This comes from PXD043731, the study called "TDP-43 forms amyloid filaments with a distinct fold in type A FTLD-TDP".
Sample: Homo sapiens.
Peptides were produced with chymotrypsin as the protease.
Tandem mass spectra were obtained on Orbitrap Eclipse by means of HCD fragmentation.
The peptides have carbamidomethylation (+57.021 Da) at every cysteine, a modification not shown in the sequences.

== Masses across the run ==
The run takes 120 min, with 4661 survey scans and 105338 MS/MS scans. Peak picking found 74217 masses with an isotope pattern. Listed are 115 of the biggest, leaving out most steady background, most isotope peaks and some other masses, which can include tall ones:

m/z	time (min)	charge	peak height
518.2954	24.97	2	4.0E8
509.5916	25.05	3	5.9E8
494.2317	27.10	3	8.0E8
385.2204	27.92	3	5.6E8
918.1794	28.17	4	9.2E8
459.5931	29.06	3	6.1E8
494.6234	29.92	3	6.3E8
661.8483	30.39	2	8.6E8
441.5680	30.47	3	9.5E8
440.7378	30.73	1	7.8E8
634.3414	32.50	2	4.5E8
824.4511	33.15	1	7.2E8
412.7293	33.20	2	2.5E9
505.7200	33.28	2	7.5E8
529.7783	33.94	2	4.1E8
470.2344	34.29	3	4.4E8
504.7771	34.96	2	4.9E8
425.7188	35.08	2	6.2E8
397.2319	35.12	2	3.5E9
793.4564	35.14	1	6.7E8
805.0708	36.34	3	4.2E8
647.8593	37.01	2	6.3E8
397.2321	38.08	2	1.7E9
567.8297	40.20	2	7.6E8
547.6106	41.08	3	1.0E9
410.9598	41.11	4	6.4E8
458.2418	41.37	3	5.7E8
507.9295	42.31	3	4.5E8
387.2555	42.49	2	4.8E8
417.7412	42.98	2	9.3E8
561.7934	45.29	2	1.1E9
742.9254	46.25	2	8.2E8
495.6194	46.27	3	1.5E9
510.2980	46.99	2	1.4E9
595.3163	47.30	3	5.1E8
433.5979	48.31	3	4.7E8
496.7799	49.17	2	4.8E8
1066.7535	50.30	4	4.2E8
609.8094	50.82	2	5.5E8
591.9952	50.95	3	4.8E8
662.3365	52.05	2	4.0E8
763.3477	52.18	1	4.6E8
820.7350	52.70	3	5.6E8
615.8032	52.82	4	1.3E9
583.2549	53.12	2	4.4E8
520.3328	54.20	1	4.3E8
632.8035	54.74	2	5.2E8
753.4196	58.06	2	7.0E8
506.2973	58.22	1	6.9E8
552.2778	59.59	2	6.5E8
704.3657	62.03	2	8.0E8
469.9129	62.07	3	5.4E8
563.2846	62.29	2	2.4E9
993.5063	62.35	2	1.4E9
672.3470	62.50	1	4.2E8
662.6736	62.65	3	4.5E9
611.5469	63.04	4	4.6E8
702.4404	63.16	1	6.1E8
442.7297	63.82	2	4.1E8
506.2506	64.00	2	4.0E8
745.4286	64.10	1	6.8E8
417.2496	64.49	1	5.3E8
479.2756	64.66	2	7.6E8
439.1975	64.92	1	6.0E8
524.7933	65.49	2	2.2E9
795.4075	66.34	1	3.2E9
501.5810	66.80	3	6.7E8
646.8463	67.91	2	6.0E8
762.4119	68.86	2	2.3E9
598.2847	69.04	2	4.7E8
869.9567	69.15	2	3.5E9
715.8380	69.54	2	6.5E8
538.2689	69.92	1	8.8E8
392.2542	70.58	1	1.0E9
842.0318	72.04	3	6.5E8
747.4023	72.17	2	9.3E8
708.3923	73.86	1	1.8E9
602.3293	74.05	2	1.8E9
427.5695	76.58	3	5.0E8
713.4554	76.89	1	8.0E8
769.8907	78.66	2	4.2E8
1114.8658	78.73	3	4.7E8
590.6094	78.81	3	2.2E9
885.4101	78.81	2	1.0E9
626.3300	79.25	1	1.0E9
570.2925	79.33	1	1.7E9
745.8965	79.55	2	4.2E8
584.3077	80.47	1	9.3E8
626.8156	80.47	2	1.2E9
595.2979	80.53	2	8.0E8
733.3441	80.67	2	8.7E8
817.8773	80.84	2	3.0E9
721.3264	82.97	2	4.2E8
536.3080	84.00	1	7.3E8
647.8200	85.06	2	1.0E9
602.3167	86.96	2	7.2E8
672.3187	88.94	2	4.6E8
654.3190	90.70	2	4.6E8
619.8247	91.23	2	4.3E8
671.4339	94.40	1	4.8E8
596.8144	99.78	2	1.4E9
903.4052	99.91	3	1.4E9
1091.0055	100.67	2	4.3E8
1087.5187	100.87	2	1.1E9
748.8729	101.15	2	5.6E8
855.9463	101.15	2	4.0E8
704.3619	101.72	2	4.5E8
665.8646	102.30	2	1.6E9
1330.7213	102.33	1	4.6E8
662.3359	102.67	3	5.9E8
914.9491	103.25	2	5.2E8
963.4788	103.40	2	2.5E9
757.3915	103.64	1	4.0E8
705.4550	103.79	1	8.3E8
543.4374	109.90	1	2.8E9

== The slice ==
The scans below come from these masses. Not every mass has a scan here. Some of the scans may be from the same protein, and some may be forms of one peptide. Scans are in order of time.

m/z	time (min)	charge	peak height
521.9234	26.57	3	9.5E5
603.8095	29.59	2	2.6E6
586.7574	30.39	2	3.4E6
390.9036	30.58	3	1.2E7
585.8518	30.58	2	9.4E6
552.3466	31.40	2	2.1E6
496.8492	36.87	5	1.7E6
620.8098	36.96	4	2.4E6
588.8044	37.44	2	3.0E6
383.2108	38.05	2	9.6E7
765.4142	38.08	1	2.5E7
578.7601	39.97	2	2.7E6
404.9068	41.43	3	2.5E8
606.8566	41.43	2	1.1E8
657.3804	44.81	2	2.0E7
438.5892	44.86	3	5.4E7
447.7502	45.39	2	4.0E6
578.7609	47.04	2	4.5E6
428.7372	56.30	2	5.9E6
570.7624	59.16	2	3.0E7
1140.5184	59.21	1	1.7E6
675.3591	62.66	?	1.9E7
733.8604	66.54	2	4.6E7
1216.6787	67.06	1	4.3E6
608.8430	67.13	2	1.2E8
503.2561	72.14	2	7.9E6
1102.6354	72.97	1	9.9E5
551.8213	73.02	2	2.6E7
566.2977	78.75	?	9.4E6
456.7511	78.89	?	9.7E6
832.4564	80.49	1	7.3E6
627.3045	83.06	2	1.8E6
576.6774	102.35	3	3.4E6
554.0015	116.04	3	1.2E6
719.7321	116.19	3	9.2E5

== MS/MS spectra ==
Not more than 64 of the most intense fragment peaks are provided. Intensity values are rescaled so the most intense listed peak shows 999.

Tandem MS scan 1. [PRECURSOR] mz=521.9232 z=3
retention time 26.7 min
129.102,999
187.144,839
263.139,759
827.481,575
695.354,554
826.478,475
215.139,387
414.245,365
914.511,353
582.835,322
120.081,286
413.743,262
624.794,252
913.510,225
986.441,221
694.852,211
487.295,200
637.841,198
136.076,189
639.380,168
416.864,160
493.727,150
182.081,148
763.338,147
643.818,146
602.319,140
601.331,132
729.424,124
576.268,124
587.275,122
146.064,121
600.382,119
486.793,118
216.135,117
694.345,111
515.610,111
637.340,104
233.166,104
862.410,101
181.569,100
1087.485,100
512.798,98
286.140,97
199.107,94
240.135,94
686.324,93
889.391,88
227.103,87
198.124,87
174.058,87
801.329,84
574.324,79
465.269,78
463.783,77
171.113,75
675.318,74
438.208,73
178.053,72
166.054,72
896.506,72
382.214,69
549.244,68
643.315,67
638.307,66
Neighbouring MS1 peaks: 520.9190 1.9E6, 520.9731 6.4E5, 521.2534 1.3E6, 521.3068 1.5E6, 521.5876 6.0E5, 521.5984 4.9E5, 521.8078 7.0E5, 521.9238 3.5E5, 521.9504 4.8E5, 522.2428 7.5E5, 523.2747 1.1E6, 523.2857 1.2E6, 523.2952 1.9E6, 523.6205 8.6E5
Fragment ions: Imm-F 120.081, a2 187.144, b2 215.139, y2 263.139, y12^3+ 416.864, internal HDGK 438.208, internal PGGHAE 549.244, y11^2+ 576.268, b12^2+ 587.275, y12^2+ 624.794, y13^2+ 675.318
Top hit: TLTPGGHAEHDGKPF
Certainty: fairly high, 85%
Lower-ranked matches: other (very low, 15%)
Source protein: Cysteine-rich protein 2 (CRIP2, P52943)

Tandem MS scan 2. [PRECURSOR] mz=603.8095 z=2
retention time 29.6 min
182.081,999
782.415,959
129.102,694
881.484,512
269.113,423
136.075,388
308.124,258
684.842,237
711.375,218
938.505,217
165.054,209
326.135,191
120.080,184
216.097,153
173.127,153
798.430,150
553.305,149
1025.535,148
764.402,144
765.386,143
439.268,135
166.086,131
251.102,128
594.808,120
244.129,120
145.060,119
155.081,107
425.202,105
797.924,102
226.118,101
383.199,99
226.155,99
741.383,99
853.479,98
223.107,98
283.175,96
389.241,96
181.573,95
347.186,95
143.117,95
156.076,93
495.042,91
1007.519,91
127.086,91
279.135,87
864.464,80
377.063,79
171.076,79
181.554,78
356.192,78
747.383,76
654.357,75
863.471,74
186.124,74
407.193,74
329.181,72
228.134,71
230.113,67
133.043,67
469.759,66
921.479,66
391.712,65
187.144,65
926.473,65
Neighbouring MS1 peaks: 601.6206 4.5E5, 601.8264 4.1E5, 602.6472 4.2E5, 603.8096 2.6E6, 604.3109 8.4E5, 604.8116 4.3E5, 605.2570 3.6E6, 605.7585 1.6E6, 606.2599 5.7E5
Fragment ions: a2 127.086, Imm-Y 136.075, internal GS 145.060, b2 155.081, y1 182.081, internal KG 186.124, internal NT 216.097, internal VGS-18 226.118, internal PK 226.155, internal GAV 228.134, internal TGA 230.113, internal VGS 244.129, y2-18 251.102, y2 269.113, b3 283.175, y3-18 308.124, y3 326.135, internal TGAV 329.181, b8-18^2+ 347.186, b8^2+ 356.192, b9-17^2+ 383.199, b9^2+ 391.712, y4-18 407.193, y4 425.202, b5 439.268, b11^2+ 469.759, b6 553.305, precursor-18^2+ 594.808, b7 654.357, b8 711.375, b9-18 764.402, b9-17 765.386, b9 782.415, b10-18 863.471, b10-17 864.464, b10 881.484, b11-17 921.479, b11 938.505, b12-18 1007.519, b12 1025.535
Top hit: GPKGVNTGAVGSY
Certainty: high, 99%
Source protein: Cysteine-rich protein 2 (CRIP2, P52943)

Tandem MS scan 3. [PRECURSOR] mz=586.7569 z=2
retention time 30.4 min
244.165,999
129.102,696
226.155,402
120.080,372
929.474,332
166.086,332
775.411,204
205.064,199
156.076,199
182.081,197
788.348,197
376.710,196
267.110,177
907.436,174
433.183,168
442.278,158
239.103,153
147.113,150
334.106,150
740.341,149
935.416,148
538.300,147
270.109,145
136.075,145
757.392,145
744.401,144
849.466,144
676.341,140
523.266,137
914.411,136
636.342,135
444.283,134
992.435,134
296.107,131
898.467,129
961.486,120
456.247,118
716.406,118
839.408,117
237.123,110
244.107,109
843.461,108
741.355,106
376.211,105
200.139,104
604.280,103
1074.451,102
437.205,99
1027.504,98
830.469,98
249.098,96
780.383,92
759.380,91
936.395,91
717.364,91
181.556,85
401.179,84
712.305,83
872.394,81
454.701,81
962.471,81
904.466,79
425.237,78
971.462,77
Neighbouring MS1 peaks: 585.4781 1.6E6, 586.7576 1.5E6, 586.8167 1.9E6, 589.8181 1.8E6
Fragment ions: Imm-F 120.080, y1 166.086, b2 205.064, y2 237.123, b3-64 270.109, b3 334.106, y4 437.205, y6-64 676.341, y6 740.341, y7-64 775.411, y7 839.408, b8-64 872.394, b8 936.395
Top hit: M(+15.99)GEVM(+15.99)REAAF
Certainty: high, 99%
Source protein: V-type proton ATPase subunit D (ATP6V1D, Q9Y5K8)

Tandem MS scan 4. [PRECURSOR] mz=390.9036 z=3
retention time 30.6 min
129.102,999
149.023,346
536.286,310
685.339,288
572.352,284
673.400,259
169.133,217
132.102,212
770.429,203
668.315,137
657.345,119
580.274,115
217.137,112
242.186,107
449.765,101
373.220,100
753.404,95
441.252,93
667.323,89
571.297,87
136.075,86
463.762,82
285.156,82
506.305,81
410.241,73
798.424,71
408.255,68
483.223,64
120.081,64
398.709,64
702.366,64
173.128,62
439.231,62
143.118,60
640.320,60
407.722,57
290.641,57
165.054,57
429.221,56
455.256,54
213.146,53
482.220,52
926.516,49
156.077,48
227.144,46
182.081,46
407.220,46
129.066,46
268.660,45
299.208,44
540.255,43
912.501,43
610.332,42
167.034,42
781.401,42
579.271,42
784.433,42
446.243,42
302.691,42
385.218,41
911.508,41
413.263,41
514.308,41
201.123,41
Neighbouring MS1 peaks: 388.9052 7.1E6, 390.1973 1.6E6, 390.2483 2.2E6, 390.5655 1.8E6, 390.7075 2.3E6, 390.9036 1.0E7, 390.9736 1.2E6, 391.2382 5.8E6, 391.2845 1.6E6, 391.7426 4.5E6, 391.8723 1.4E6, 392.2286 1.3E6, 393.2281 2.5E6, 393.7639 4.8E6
Fragment ions: y1 132.102, b2 242.186, b3 299.208, b9^2+ 463.762, y5 572.352, y6 673.400, y7-17 784.433, y9-18 911.508, b9 926.516
Top hit: LKGAQTGRNLL
Certainty: high, 99%
Source protein: V-type proton ATPase subunit D (ATP6V1D, Q9Y5K8)

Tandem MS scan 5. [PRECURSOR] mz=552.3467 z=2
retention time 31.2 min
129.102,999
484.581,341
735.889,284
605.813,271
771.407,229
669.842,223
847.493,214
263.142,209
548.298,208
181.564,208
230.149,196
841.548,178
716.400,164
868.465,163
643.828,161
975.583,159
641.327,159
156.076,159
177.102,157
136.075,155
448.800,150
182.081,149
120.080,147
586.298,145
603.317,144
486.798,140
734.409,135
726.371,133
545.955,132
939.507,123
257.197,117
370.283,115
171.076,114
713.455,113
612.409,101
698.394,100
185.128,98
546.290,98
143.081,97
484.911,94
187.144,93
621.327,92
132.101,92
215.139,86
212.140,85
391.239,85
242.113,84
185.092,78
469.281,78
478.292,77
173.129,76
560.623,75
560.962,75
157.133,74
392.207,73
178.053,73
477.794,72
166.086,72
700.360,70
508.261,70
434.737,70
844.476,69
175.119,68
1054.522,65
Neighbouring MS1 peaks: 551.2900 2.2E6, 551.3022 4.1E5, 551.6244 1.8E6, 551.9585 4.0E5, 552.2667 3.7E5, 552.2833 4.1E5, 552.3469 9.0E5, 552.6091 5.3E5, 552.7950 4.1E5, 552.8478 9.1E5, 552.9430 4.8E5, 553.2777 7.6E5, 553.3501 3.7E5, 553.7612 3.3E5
Fragment ions: y1 132.101, b2 257.197, y2 263.142, b3 370.283, y3 391.239, b8-18^2+ 477.794, b8-17^2+ 478.292, b8^2+ 486.798, y5-18 603.317, b5 612.409, y5 621.327, b6 713.455, y6-18 716.400, y6 734.409, b7 841.548, y7 847.493, y8 975.583
Top hit: KKIIETKML
Certainty: high, 99%
Source protein: V-type proton ATPase subunit D (ATP6V1D, Q9Y5K8)

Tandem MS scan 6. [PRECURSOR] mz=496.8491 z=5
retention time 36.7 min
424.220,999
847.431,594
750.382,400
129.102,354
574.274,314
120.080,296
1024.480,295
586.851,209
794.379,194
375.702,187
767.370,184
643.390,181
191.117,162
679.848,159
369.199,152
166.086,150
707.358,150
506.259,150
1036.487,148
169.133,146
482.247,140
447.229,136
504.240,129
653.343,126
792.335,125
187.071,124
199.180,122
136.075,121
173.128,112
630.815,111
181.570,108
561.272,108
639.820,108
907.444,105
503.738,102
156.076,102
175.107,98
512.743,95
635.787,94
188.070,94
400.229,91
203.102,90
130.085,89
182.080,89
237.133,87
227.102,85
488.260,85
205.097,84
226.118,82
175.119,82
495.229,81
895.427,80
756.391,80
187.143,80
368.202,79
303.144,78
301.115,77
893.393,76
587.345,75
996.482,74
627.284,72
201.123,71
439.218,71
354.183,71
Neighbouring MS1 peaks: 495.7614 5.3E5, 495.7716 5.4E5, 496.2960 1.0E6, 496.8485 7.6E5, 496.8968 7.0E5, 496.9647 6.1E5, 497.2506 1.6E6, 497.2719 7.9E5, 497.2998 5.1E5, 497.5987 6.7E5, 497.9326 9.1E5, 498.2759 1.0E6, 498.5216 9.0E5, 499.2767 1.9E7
Fragment ions: Imm-F 120.080, y1 175.119, internal GE 187.071, internal PQ 226.118, internal EP 227.102, internal GGGE 301.115, b6^2+ 354.183, b3 368.202, y3 369.199, y7^2+ 424.220, b8-18^2+ 439.218, b4 482.247, b9-18^2+ 503.738, b9-18^2+ iso1 504.240, y4 506.259, b9^2+ 512.743, b10^2+ 561.272, y11^2+ 574.274, y12^2+ 630.815, b6 707.358, y6 750.382, y7 847.431, a9 996.482, b9 1024.480
Top hit: NPRNPQSTEPVLGGGEPPFHGHR
Certainty: high, 99%
Source protein: Haloacid dehalogenase-like hydrolase domain-containing 5 (HDHD5, Q9BXW7)

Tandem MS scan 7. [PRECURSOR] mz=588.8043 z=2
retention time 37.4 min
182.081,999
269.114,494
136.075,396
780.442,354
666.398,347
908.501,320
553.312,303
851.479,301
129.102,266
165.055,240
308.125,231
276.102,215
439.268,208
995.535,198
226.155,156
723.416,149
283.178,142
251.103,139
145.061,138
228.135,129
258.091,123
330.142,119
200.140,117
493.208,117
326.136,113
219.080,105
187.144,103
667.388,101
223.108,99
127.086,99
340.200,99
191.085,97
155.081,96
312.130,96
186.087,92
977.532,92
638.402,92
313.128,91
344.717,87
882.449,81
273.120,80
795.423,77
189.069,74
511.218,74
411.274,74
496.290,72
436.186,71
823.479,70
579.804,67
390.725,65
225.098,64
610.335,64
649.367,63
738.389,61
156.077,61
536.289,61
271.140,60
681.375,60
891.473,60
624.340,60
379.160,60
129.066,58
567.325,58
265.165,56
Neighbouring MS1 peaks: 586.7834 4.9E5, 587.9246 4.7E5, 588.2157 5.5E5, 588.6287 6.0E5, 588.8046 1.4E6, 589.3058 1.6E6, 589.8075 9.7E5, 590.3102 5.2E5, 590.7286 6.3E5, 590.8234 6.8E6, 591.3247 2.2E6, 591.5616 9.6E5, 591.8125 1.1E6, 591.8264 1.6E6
Fragment ions: a2 127.086, internal GA 129.066, Imm-Y 136.075, internal GS 145.061, b2 155.081, y1 182.081, internal GGA 186.087, internal NI-28 200.140, internal PK 226.155, internal NI 228.135, y2-18 251.103, b3-18 265.165, y2 269.114, internal GVN 271.140, internal GAGS 273.120, b3 283.178, y3-18 308.125, y3 326.136, b4 340.200, y4-18 379.160, b9^2+ 390.725, a5 411.274, y5-18 436.186, b5 439.268, y6-18 493.208, internal PKGVN 496.290, y6 511.218, b6-17 536.289, b6 553.312, precursor-18^2+ 579.804, a7 638.402, b7-17 649.367, b7 666.398, b8 723.416, b9 780.442, a10 823.479, b10 851.479, b11-17 891.473, b11 908.501, b12-18 977.532, b12 995.535
Top hit: GPKGVNIGGAGSY
Certainty: high, 99%
Source protein: Cysteine-rich protein 2 (CRIP2, P52943)

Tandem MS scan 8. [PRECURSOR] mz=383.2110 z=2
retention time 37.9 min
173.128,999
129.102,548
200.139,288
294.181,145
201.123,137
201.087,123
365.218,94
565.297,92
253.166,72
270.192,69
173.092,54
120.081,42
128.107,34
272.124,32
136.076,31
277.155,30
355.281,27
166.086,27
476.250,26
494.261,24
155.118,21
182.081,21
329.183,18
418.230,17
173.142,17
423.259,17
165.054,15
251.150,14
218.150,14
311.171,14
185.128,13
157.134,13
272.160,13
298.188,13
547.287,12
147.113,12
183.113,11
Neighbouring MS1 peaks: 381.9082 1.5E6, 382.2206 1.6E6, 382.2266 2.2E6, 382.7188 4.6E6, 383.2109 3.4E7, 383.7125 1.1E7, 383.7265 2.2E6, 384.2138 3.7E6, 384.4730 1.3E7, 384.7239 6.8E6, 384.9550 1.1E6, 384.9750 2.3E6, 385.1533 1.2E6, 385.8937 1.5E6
Fragment ions: Imm-F 120.081, internal LA-28 157.134, y1 166.086, internal AE-28 173.092, a2 173.128, b2-18 183.113, internal LA 185.128, internal AK 200.139, internal AE 201.087, b2 201.123, internal AEA 272.124, b3 272.160, y2-17 277.155, y2 294.181, internal EAK-18 311.171, internal EAK 329.183, y3 365.218, y4-18 476.250, y4 494.261, y5-18 547.287, y5 565.297
Top hit: SLAEAKF
Certainty: high, 99%
Source protein: V-type proton ATPase subunit D (ATP6V1D, Q9Y5K8)

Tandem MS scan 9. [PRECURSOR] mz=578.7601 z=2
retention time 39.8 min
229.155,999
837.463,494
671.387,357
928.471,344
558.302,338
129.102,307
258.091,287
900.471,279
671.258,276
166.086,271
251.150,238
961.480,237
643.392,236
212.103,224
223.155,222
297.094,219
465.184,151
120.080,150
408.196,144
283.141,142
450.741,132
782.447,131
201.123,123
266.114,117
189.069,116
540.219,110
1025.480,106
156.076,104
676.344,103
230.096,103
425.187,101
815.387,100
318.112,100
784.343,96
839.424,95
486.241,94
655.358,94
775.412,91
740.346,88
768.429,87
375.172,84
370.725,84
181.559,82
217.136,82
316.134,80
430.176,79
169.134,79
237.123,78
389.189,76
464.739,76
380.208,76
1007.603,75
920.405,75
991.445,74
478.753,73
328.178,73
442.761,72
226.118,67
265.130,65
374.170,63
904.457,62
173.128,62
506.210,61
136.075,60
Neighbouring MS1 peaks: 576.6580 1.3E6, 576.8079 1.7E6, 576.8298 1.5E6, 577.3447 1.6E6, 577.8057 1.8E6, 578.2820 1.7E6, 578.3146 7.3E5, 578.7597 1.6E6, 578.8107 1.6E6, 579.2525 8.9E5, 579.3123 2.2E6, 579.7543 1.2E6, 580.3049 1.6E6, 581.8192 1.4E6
Compared with scan 3, the neutral mass is about 15.99 Da lighter. Recurring here: that scan's y1, y2, y6 and y7. Moved by the same mass: that scan's b2 to 189.069, b3 to 318.112, b8 to 920.405.
Fragment ions: Imm-F 120.080, y1 166.086, b2 189.069, y2 237.123, b3 318.112, b7^2+ 425.187, y6-64 676.344, y6 740.346, y7-64 775.412, y7 839.424, y8-64 904.457, b8 920.405, y9-64 961.480, b9 991.445, y9 1025.480
Top hit: MGEVM(+15.99)REAAF
Certainty: fairly high, 90%
Source protein: V-type proton ATPase subunit D (ATP6V1D, Q9Y5K8)

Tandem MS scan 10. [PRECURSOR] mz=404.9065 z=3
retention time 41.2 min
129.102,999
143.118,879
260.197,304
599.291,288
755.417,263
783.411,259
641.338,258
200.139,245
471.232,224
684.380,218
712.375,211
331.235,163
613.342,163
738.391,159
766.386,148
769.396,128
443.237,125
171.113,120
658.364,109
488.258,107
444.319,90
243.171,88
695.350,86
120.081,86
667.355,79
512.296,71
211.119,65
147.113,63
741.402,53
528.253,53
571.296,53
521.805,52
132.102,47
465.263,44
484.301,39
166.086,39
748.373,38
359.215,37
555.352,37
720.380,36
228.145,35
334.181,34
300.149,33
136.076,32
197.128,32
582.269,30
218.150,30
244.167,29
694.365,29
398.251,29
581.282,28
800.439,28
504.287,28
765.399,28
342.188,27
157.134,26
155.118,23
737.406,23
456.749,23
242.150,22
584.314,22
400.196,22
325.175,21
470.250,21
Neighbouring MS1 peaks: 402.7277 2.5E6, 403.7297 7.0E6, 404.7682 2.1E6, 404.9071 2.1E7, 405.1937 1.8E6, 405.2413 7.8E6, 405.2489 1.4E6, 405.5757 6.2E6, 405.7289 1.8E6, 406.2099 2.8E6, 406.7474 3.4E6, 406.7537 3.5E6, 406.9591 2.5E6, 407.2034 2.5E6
Fragment ions: y1 132.102, a2 143.118, b2 171.113, b3 242.150, y2-17 243.171, y2 260.197, y3 331.235, internal ARGG 342.188, b4 398.251, internal RGGE 400.196, y4 444.319, a6 484.301, b6 512.296, y10^2+ 521.805, y5-17 555.352, a7 613.342, b7 641.338, a8 741.402, b8 769.396
Top hit: GLARGGEQLAKL
Certainty: high, 99%
Source protein: V-type proton ATPase subunit D (ATP6V1D, Q9Y5K8)

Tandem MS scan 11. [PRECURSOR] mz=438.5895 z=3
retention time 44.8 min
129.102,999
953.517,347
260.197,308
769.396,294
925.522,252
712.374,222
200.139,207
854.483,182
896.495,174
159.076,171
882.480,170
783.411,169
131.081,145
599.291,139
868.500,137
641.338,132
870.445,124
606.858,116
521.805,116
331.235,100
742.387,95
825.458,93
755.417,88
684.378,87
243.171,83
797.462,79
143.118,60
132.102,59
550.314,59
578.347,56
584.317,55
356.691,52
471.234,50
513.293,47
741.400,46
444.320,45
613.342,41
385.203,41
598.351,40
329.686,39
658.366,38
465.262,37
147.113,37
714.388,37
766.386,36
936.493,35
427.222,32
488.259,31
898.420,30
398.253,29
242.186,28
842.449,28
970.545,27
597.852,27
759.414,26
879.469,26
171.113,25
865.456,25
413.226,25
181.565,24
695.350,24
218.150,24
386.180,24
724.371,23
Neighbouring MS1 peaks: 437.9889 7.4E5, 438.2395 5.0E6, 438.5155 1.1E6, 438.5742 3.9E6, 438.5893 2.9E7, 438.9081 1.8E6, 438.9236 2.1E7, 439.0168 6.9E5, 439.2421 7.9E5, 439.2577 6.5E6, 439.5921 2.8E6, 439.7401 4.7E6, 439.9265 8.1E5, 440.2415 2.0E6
Compared with scan 10, this peptide measures about 101.05 Da heavier. Shared peaks include that scan's y1, y2, y3, y4 and y10^2+. Moved by the same mass: that scan's b6 to 613.342 (b7 here), b7 to 742.387 (b8 here), b8 to 870.445 (b9 here).
Fragment ions: a2 131.081, y1 132.102, b2 159.076, y2-18 242.186, y2-17 243.171, y2 260.197, y3 331.235, internal GLAR 398.253, y4 444.320, y10-17^2+ 513.293, y10^2+ 521.805, y11^2+ 578.347, y12-18^2+ 597.852, y12-17^2+ 598.351, y12^2+ 606.858, b7 613.342, a8 714.388, b8-18 724.371, b8 742.387, a9 842.449, b9 870.445
Top hit: TGLARGGEQLAKL
Certainty: high, 99%
Source protein: V-type proton ATPase subunit D (ATP6V1D, Q9Y5K8)

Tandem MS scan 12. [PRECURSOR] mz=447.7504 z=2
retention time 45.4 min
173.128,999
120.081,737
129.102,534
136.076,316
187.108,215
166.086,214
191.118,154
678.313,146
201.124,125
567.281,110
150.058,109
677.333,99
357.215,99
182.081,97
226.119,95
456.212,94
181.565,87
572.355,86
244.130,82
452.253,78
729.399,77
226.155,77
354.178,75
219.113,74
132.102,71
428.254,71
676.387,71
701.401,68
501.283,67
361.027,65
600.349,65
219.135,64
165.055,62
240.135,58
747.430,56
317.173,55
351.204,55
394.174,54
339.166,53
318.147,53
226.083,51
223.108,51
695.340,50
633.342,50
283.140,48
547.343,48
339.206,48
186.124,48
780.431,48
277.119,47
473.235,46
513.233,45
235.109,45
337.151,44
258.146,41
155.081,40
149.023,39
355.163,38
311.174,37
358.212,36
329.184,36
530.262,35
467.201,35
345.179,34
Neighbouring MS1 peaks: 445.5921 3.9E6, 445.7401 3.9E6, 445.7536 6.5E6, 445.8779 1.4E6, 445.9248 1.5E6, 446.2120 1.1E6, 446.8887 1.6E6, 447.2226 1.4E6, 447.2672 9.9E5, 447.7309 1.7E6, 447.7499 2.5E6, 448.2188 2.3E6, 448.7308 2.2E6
Fragment ions: Imm-F 120.081, y1 132.102, a2 191.118, y2-18 201.124, b2 219.113, y2 219.135, internal AEK-18 311.174, internal AEK 329.184, internal EKV-18 339.206, internal EKV 357.215, internal AEKV 428.254, y5 547.343, y6 676.387, y7 747.430
Top hit: FAEKVTSL
Certainty: high, 99%
Source protein: Cysteine-rich protein 2 (CRIP2, P52943)

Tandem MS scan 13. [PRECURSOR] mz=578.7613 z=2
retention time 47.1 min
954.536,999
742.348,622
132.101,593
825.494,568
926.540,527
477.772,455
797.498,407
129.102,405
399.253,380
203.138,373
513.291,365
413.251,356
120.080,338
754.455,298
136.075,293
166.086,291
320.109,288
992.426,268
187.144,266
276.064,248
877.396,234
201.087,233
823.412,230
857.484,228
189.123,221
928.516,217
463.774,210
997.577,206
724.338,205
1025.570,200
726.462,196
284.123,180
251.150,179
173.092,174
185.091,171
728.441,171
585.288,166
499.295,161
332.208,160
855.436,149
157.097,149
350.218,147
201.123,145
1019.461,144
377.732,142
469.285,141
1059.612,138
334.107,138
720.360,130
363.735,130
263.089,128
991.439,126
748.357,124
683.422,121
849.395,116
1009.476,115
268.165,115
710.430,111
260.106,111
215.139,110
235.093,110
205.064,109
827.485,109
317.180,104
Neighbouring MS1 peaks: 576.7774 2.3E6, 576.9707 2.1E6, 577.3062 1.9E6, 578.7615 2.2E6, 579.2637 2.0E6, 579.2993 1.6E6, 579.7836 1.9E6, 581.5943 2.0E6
Relative to scan 3, the neutral mass is about 15.99 Da lighter. The peaks in common include scan 3's b2, b3 and y1. Shifted by that mass: scan 3's y6 to 724.338, y7 to 823.412.
Fragment ions: Imm-F 120.080, y1 166.086, b2 205.064, b3 334.107, y6 724.338, y7 823.412, b9 991.439, y9 1009.476
Top hit: M(+15.99)GEVMREAAF
Certainty: fairly high, 90%
Source protein: V-type proton ATPase subunit D (ATP6V1D, Q9Y5K8)

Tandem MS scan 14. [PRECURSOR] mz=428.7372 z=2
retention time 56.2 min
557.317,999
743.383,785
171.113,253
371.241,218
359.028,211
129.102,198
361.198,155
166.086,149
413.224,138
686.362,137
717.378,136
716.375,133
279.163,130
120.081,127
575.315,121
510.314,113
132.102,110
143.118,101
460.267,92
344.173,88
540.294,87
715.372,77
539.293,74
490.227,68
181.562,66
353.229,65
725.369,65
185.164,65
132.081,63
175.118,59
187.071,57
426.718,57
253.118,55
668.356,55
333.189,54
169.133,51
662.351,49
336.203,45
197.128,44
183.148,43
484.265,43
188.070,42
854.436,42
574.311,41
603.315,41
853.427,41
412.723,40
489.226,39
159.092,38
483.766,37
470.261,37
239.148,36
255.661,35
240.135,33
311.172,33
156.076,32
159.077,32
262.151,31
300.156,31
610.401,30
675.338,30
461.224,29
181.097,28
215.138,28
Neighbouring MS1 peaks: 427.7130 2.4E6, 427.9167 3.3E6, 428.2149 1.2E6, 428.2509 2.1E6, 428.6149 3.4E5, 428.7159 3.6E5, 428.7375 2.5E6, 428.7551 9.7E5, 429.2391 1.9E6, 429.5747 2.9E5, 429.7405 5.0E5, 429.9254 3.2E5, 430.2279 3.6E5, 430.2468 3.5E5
Fragment ions: a2 143.118, internal GE-28 159.077, Imm-W 159.092, internal PV-28 169.133, b2 171.113, internal GE 187.071, internal PV 197.128, y4^2+ 279.163, b3 300.156, y2-17 344.173, internal PVR 353.229, y2 361.198, y3 460.267, y4-17 540.294, y4 557.317, y5-18 668.356, y5 686.362, y6-18 725.369, y6 743.383
Top hit: LGEPVRW
Certainty: high, 99%
Source protein: Haloacid dehalogenase-like hydrolase domain-containing 5 (HDHD5, Q9BXW7)

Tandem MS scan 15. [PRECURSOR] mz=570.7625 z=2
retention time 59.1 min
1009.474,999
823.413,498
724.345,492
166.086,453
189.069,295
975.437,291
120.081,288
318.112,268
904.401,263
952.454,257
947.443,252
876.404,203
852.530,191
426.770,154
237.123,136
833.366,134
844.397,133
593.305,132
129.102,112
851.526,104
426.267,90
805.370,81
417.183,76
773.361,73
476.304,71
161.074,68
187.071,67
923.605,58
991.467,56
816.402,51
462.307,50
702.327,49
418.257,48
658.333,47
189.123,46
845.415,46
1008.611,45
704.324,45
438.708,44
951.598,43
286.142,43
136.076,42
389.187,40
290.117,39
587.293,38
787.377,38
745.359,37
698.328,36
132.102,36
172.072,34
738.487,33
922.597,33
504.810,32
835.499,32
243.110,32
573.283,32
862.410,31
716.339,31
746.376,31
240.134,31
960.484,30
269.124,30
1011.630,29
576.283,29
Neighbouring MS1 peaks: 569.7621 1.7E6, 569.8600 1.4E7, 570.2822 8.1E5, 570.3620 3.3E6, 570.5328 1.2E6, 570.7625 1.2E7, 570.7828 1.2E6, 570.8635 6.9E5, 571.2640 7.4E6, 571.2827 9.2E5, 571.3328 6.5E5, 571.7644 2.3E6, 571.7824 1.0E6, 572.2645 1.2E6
Compared with scan 9, the neutral mass is about 16.00 Da lighter. Shared peaks include scan 9's b2, b3, y1 and y2. Moved by the same mass: that scan's b8 to 904.401, b9 to 975.437, y6 to 724.345, y7 to 823.413, y9 to 1009.474.
Fragment ions: Imm-F 120.081, a2 161.074, y1 166.086, internal GE 187.071, b2 189.069, y2 237.123, internal GEV 286.142, a3 290.117, b3 318.112, a4 389.187, b4 417.183, y5-17 576.283, y5 593.305, b6 704.324, y6 724.345, a7 805.370, y7 823.413, b7 833.366, a8 876.404, b8 904.401, a9 947.443, y8 952.454, b9 975.437, y9-18 991.467, y9 1009.474
Top hit: MGEVMREAAF
Certainty: high, 99%
Source protein: V-type proton ATPase subunit D (ATP6V1D, Q9Y5K8)

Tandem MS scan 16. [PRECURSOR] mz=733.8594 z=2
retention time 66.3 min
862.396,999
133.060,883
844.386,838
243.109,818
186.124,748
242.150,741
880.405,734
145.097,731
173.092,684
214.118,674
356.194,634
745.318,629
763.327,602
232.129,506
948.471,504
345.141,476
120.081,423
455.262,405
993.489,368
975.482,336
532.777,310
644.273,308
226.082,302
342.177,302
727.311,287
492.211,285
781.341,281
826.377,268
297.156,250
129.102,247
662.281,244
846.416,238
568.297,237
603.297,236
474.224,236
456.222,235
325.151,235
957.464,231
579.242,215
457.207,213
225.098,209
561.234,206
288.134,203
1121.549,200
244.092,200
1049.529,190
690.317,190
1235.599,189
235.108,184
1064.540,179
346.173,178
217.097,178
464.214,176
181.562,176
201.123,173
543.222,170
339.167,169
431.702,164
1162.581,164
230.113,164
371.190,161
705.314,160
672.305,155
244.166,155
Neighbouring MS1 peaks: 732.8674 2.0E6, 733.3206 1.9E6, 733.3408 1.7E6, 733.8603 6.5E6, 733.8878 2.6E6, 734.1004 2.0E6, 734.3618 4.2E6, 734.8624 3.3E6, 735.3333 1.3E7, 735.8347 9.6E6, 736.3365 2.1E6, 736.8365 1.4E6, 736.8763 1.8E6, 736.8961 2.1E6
Fragment ions: Imm-F 120.081, y1 133.060, a2 145.097, b2 173.092, internal TV 201.123, y2-18 214.118, internal FS-18 217.097, b3 230.113, y2 232.129, internal FS 235.108, internal IQ 242.150, internal QN 243.109, internal AGD 244.092, internal QNV 342.177, b4 345.141, y3 346.173, internal IQN 356.194, internal VIQN 455.262, y4-18 456.222, y4-17 457.207, a5 464.214, b5 492.211, b6-18 561.234, b6 579.242, b7-18 662.281, b8-18 763.327, b8 781.341, b9-18 862.396, b9 880.405, b10-18 975.482, b10 993.489, b11 1121.549, b12 1235.599
Top hit: TAGDFSTTVIQNVN
Certainty: high, 99%
Source protein: V-type proton ATPase subunit D (ATP6V1D, Q9Y5K8)

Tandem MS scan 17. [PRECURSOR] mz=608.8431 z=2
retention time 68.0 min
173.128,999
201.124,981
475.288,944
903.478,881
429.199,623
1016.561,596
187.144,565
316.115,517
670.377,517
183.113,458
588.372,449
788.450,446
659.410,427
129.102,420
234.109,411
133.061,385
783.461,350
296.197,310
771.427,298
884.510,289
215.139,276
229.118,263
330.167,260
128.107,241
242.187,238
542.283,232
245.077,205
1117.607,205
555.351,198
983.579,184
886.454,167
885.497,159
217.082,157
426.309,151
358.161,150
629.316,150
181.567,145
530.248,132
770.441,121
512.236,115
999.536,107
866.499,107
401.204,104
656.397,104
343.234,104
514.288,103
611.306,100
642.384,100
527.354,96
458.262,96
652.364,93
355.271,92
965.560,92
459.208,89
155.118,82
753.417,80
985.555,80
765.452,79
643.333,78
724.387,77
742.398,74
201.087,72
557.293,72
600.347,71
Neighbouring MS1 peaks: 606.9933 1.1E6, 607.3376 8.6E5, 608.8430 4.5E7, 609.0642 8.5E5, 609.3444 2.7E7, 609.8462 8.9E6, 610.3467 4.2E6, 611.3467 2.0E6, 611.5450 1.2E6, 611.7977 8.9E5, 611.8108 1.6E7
Fragment ions: y1 133.061, a2 173.128, b2-18 183.113, internal TL-28 187.144, internal EA 201.087, b2 201.124, internal TL 215.139, y2-17 217.082, internal LD 229.118, y2 234.109, internal IK 242.187, internal DE 245.077, b3-18 296.197, internal DEA 316.115, y3-17 330.167, internal KIT 343.234, internal IKI 355.271, internal LDE 358.161, internal AIKI 426.309, internal LDEA 429.199, y4-17 458.262, internal TLDE 459.208, y4 475.288, y5 588.372, b6-18 611.306, b6 629.316, y6-17 642.384, y6 659.410, b7-18 724.387, b7 742.398, y7-18 770.441, y7-17 771.427, y7 788.450, y8-17 886.454, y8 903.478, b9-18 965.560, b9 983.579, y9-17 999.536, y9 1016.561, y10 1117.607
Top hit: VTLDEAIKITN
Certainty: high, 99%
Source protein: V-type proton ATPase subunit D (ATP6V1D, Q9Y5K8)

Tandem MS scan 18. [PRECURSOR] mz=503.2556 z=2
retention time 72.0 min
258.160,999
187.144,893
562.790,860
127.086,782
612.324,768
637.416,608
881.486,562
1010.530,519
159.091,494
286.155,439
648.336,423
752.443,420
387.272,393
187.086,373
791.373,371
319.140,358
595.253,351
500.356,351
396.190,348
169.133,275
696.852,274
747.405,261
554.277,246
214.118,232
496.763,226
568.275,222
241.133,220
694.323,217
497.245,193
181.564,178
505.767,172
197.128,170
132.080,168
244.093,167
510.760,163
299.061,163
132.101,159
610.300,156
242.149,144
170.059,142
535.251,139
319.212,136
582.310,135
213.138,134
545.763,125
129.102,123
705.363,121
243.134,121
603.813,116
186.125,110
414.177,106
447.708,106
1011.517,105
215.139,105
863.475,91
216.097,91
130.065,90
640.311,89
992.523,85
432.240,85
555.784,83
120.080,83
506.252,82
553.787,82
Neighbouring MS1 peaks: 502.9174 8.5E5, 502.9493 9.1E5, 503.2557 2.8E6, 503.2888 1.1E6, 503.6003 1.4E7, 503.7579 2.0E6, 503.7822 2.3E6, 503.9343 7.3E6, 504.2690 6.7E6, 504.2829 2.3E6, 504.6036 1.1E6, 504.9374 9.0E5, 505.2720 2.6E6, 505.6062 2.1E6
Fragment ions: Imm-F 120.080, a2 187.144, b2-18 197.128, b2 215.139, y2 319.140, y6^2+ 396.190, y4 595.253, y5 694.323, y6 791.373
Top hit: TLPVFEHY
Certainty: medium, 80%
Lower-ranked matches: other (very low, 20%)
Source protein: V-type proton ATPase subunit D (ATP6V1D, Q9Y5K8), if the peptide is right

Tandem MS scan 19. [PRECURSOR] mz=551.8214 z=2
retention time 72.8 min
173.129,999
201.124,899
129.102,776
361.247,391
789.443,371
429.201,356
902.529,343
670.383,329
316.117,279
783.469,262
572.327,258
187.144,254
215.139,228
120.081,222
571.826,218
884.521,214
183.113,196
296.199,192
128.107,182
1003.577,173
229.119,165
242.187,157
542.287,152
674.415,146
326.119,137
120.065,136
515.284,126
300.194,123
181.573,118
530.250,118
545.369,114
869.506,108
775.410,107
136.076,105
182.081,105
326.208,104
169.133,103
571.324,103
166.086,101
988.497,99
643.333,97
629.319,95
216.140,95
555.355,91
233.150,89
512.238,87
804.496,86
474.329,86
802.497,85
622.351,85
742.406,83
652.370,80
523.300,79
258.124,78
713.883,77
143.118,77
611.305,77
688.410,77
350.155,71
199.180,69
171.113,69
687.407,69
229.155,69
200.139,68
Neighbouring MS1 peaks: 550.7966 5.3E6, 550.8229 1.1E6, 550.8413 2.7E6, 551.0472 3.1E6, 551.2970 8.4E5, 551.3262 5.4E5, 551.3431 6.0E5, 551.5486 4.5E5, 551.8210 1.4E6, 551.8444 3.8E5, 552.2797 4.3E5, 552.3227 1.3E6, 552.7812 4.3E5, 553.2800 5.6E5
Relative to scan 17, the neutral mass is about 114.04 Da lighter. Shared peaks include scan 17's b2, b6 and b7. Shifted by that mass: scan 17's y2 to 120.065 (y1 here), y4 to 361.247 (y3 here), y5 to 474.329 (y4 here), y6 to 545.369 (y5 here), y7 to 674.415 (y6 here).
Fragment ions: y1 120.065, a2 173.129, b2-18 183.113, b2 201.124, y2-18 215.139, internal LD 229.119, y2 233.150, internal IK 242.187, b3-18 296.199, internal DEA 316.117, y3 361.247, internal LDEA 429.201, y4 474.329, y5 545.369, b6-18 611.305, b6 629.319, y6 674.415, b7 742.406, y7 789.443, y8-18 884.521, y8 902.529, y9 1003.577
Top hit: VTLDEAIKIT
Certainty: high, 99%
Source protein: V-type proton ATPase subunit D (ATP6V1D, Q9Y5K8)

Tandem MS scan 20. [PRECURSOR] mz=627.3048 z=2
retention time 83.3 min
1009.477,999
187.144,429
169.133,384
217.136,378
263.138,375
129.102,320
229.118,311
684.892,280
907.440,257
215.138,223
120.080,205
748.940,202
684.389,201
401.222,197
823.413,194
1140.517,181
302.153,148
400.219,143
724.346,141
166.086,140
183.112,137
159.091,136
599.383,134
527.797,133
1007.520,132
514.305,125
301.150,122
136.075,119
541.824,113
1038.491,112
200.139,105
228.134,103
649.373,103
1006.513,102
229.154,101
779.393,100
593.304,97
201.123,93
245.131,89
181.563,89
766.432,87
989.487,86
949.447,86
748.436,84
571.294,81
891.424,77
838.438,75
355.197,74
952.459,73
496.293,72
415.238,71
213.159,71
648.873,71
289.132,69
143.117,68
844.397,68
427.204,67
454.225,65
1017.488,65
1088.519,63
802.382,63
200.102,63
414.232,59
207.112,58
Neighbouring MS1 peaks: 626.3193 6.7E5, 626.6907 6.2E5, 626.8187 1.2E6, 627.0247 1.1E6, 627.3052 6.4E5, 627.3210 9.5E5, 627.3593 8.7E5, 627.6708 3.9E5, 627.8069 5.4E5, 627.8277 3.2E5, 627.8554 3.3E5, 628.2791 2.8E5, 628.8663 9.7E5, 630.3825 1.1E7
Relative to scan 15, this peptide measures about 113.08 Da heavier. Shared peaks include scan 15's y1, y5, y6, y7, y8 and y9. Shifted by that mass: scan 15's b2 to 302.153 (b3 here), b8 to 1017.488 (b9 here), b9 to 1088.519 (b10 here).
Fragment ions: Imm-F 120.080, y1 166.086, a2 217.136, b2 245.131, b3 302.153, y5 593.304, y6 724.346, y7 823.413, y8 952.459, a9 989.487, y9 1009.477, b9 1017.488, b10 1088.519, y10 1140.517
Top hit: LMGEVMREAAF
Certainty: high, 99%
Source protein: V-type proton ATPase subunit D (ATP6V1D, Q9Y5K8)

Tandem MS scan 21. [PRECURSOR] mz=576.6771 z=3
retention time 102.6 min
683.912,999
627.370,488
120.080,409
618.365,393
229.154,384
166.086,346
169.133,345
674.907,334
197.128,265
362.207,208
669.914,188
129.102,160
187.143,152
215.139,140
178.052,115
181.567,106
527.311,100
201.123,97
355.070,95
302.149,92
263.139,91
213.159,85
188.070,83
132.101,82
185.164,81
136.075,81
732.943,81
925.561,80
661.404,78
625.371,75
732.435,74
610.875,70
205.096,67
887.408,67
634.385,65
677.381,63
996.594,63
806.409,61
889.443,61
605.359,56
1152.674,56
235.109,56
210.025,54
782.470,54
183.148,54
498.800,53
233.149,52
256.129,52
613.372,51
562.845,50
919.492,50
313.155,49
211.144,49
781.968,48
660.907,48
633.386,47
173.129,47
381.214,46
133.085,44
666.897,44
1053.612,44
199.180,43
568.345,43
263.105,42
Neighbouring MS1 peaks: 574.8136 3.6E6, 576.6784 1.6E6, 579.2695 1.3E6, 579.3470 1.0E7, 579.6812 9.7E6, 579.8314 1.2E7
Fragment ions: Imm-F 120.080, y1 166.086, internal PV-28 169.133, internal VT-28 173.129, internal LP-28 183.148, internal TL-28 187.143, internal PV 197.128, internal VT 201.123, internal LP 211.144, internal TL 215.139, y3 362.207, b9^2+ 498.800, b10^2+ 527.311, b12-18^2+ 618.365, b12^2+ 627.370, b13-18^2+ 674.907, b13^2+ 683.912, y7 732.435, b15^2+ 781.968, b15^2+ iso1 782.470, b8 925.561, b9 996.594, b10 1053.612, b11 1152.674
Top hit: IRAKKDNVAGVTLPVF
Certainty: fairly high, 90%
Source protein: V-type proton ATPase subunit D (ATP6V1D, Q9Y5K8)

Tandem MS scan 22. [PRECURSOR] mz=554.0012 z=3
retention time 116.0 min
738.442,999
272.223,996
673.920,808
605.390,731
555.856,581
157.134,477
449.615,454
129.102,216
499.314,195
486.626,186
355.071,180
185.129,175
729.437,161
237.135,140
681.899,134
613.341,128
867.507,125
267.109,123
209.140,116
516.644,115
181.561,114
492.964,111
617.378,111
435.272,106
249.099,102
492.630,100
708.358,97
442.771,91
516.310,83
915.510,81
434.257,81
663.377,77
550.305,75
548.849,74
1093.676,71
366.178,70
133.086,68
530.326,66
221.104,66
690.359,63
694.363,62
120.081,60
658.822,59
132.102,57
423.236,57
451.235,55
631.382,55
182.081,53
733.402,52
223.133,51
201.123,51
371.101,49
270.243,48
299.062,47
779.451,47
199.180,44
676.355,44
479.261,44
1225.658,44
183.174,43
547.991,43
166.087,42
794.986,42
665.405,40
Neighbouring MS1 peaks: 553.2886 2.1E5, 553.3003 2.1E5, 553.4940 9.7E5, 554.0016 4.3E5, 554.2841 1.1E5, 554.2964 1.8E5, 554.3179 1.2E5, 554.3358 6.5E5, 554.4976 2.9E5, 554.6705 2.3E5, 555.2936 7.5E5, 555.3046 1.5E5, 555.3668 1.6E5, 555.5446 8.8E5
Fragment ions: y1 132.102, a2 157.134, b2 185.129, internal HV-28 209.140, internal HV 237.135, internal EH-18 249.099, internal EH 267.109, internal EHV 366.178, a4 423.236, y7-17^2+ 434.257, y7^2+ 442.771, y11^3+ 449.615, b4 451.235, internal IEHV 479.261, y12^3+ 492.630, y12^3+ iso1 492.964, y8^2+ 499.314, y13^3+ 530.326, b5 550.305, y9^2+ 555.856, y10^2+ 605.390, y5 631.382, y11-17^2+ 665.405, y11^2+ 673.920, y12-18^2+ 729.437, y12^2+ 738.442, y13^2+ 794.986, y7-17 867.507, y9-17 1093.676
Top hit: AIEHVIIPRIERTL
Certainty: high, 99%
Source protein: V-type proton ATPase subunit D (ATP6V1D, Q9Y5K8)

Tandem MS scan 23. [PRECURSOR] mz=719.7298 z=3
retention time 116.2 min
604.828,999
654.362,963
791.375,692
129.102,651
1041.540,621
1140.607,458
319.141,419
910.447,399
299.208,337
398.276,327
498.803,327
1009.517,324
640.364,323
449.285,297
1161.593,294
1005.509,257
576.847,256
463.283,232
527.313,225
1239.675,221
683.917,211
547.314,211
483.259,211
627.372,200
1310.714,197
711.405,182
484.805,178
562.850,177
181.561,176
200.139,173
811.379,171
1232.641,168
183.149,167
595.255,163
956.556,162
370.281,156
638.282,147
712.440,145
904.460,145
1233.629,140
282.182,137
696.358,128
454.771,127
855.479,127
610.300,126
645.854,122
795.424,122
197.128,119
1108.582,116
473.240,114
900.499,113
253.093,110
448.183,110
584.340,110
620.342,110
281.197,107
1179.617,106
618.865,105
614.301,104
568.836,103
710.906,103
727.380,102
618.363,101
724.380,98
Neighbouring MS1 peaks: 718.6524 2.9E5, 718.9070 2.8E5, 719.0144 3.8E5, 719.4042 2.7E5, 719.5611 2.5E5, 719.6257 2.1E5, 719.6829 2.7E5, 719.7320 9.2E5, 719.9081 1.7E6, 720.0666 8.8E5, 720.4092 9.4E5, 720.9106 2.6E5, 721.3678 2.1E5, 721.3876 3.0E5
Compared with scan 21, this peptide measures about 429.16 Da heavier. Shared peaks include that scan's b9^2+, b10^2+, b12^2+ and b13^2+. Shifted by that mass: that scan's y1 to 595.255 (y4 here), y3 to 791.375 (y6 here), y7 to 1161.593 (y10 here).
Fragment ions: y2 319.141, y3 448.183, b8-17^2+ 454.771, b8^2+ 463.283, internal PVFE 473.240, b9^2+ 498.803, b10^2+ 527.313, b11^2+ 576.847, y4 595.255, internal PVFEH 610.300, b12-18^2+ 618.363, b12-17^2+ 618.865, b12^2+ 627.372, b13^2+ 683.917, y6 791.375, y7 904.460, y8 1005.509, y10 1161.593, y11 1232.641
Top hit: IRAKKDNVAGVTLPVFEHY
Certainty: high, 99%
Source protein: V-type proton ATPase subunit D (ATP6V1D, Q9Y5K8)

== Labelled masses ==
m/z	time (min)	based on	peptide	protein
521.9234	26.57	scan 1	TLTPGGHAEHDGKPF	CRIP2
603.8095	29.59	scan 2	GPKGVNTGAVGSY	CRIP2
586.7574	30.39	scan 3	M(+15.99)GEVM(+15.99)REAAF	ATP6V1D
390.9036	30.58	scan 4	LKGAQTGRNLL	ATP6V1D
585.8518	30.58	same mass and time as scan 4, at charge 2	LKGAQTGRNLL	ATP6V1D
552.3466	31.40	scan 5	KKIIETKML	ATP6V1D
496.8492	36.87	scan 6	NPRNPQSTEPVLGGGEPPFHGHR	HDHD5
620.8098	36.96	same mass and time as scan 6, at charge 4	NPRNPQSTEPVLGGGEPPFHGHR	HDHD5
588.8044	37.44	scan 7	GPKGVNIGGAGSY	CRIP2
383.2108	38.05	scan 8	SLAEAKF	ATP6V1D
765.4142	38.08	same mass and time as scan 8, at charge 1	SLAEAKF	ATP6V1D
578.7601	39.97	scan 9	MGEVM(+15.99)REAAF	ATP6V1D
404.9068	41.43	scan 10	GLARGGEQLAKL	ATP6V1D
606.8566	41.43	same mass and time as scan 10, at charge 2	GLARGGEQLAKL	ATP6V1D
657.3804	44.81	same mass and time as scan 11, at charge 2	TGLARGGEQLAKL	ATP6V1D
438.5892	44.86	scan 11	TGLARGGEQLAKL	ATP6V1D
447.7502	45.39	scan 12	FAEKVTSL	CRIP2
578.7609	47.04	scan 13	M(+15.99)GEVMREAAF	ATP6V1D
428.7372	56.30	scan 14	LGEPVRW	HDHD5
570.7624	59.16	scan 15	MGEVMREAAF	ATP6V1D
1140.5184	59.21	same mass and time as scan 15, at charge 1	MGEVMREAAF	ATP6V1D
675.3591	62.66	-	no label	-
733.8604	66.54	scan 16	TAGDFSTTVIQNVN	ATP6V1D
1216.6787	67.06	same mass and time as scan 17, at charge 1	VTLDEAIKITN	ATP6V1D
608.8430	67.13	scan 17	VTLDEAIKITN	ATP6V1D
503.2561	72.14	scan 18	TLPVFEHY (uncertain)	ATP6V1D, if the peptide is right
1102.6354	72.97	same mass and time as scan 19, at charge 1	VTLDEAIKIT	ATP6V1D
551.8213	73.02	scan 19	VTLDEAIKIT	ATP6V1D
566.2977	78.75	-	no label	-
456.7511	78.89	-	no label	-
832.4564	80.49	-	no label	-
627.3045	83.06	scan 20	LMGEVMREAAF	ATP6V1D
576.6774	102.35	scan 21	IRAKKDNVAGVTLPVF	ATP6V1D
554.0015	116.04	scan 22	AIEHVIIPRIERTL	ATP6V1D
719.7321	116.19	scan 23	IRAKKDNVAGVTLPVFEHY	ATP6V1D

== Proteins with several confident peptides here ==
- Scans 1, 2, 7 and 12: 4 peptides of Cysteine-rich protein 2 (CRIP2, P52943). These scans cover residues 38-52, 63-75, 135-142 and 184-196 of its 208 residues.
- Scans 3, 4, 5, 8, 9, 10, 11, 13, 15, 16, 17, 19, 20, 21, 22 and 23: 13 peptides of V-type proton ATPase subunit D (ATP6V1D, Q9Y5K8). These scans cover residues 23-33, 49-88, 94-112, 122-134, 156-166 and 171-184 of its 247 residues. Scan 18 may belong here too.
- Scans 6 and 14: 2 peptides of Haloacid dehalogenase-like hydrolase domain-containing 5 (HDHD5, Q9BXW7). These scans cover residues 195-201 and 367-389 of its 423 residues.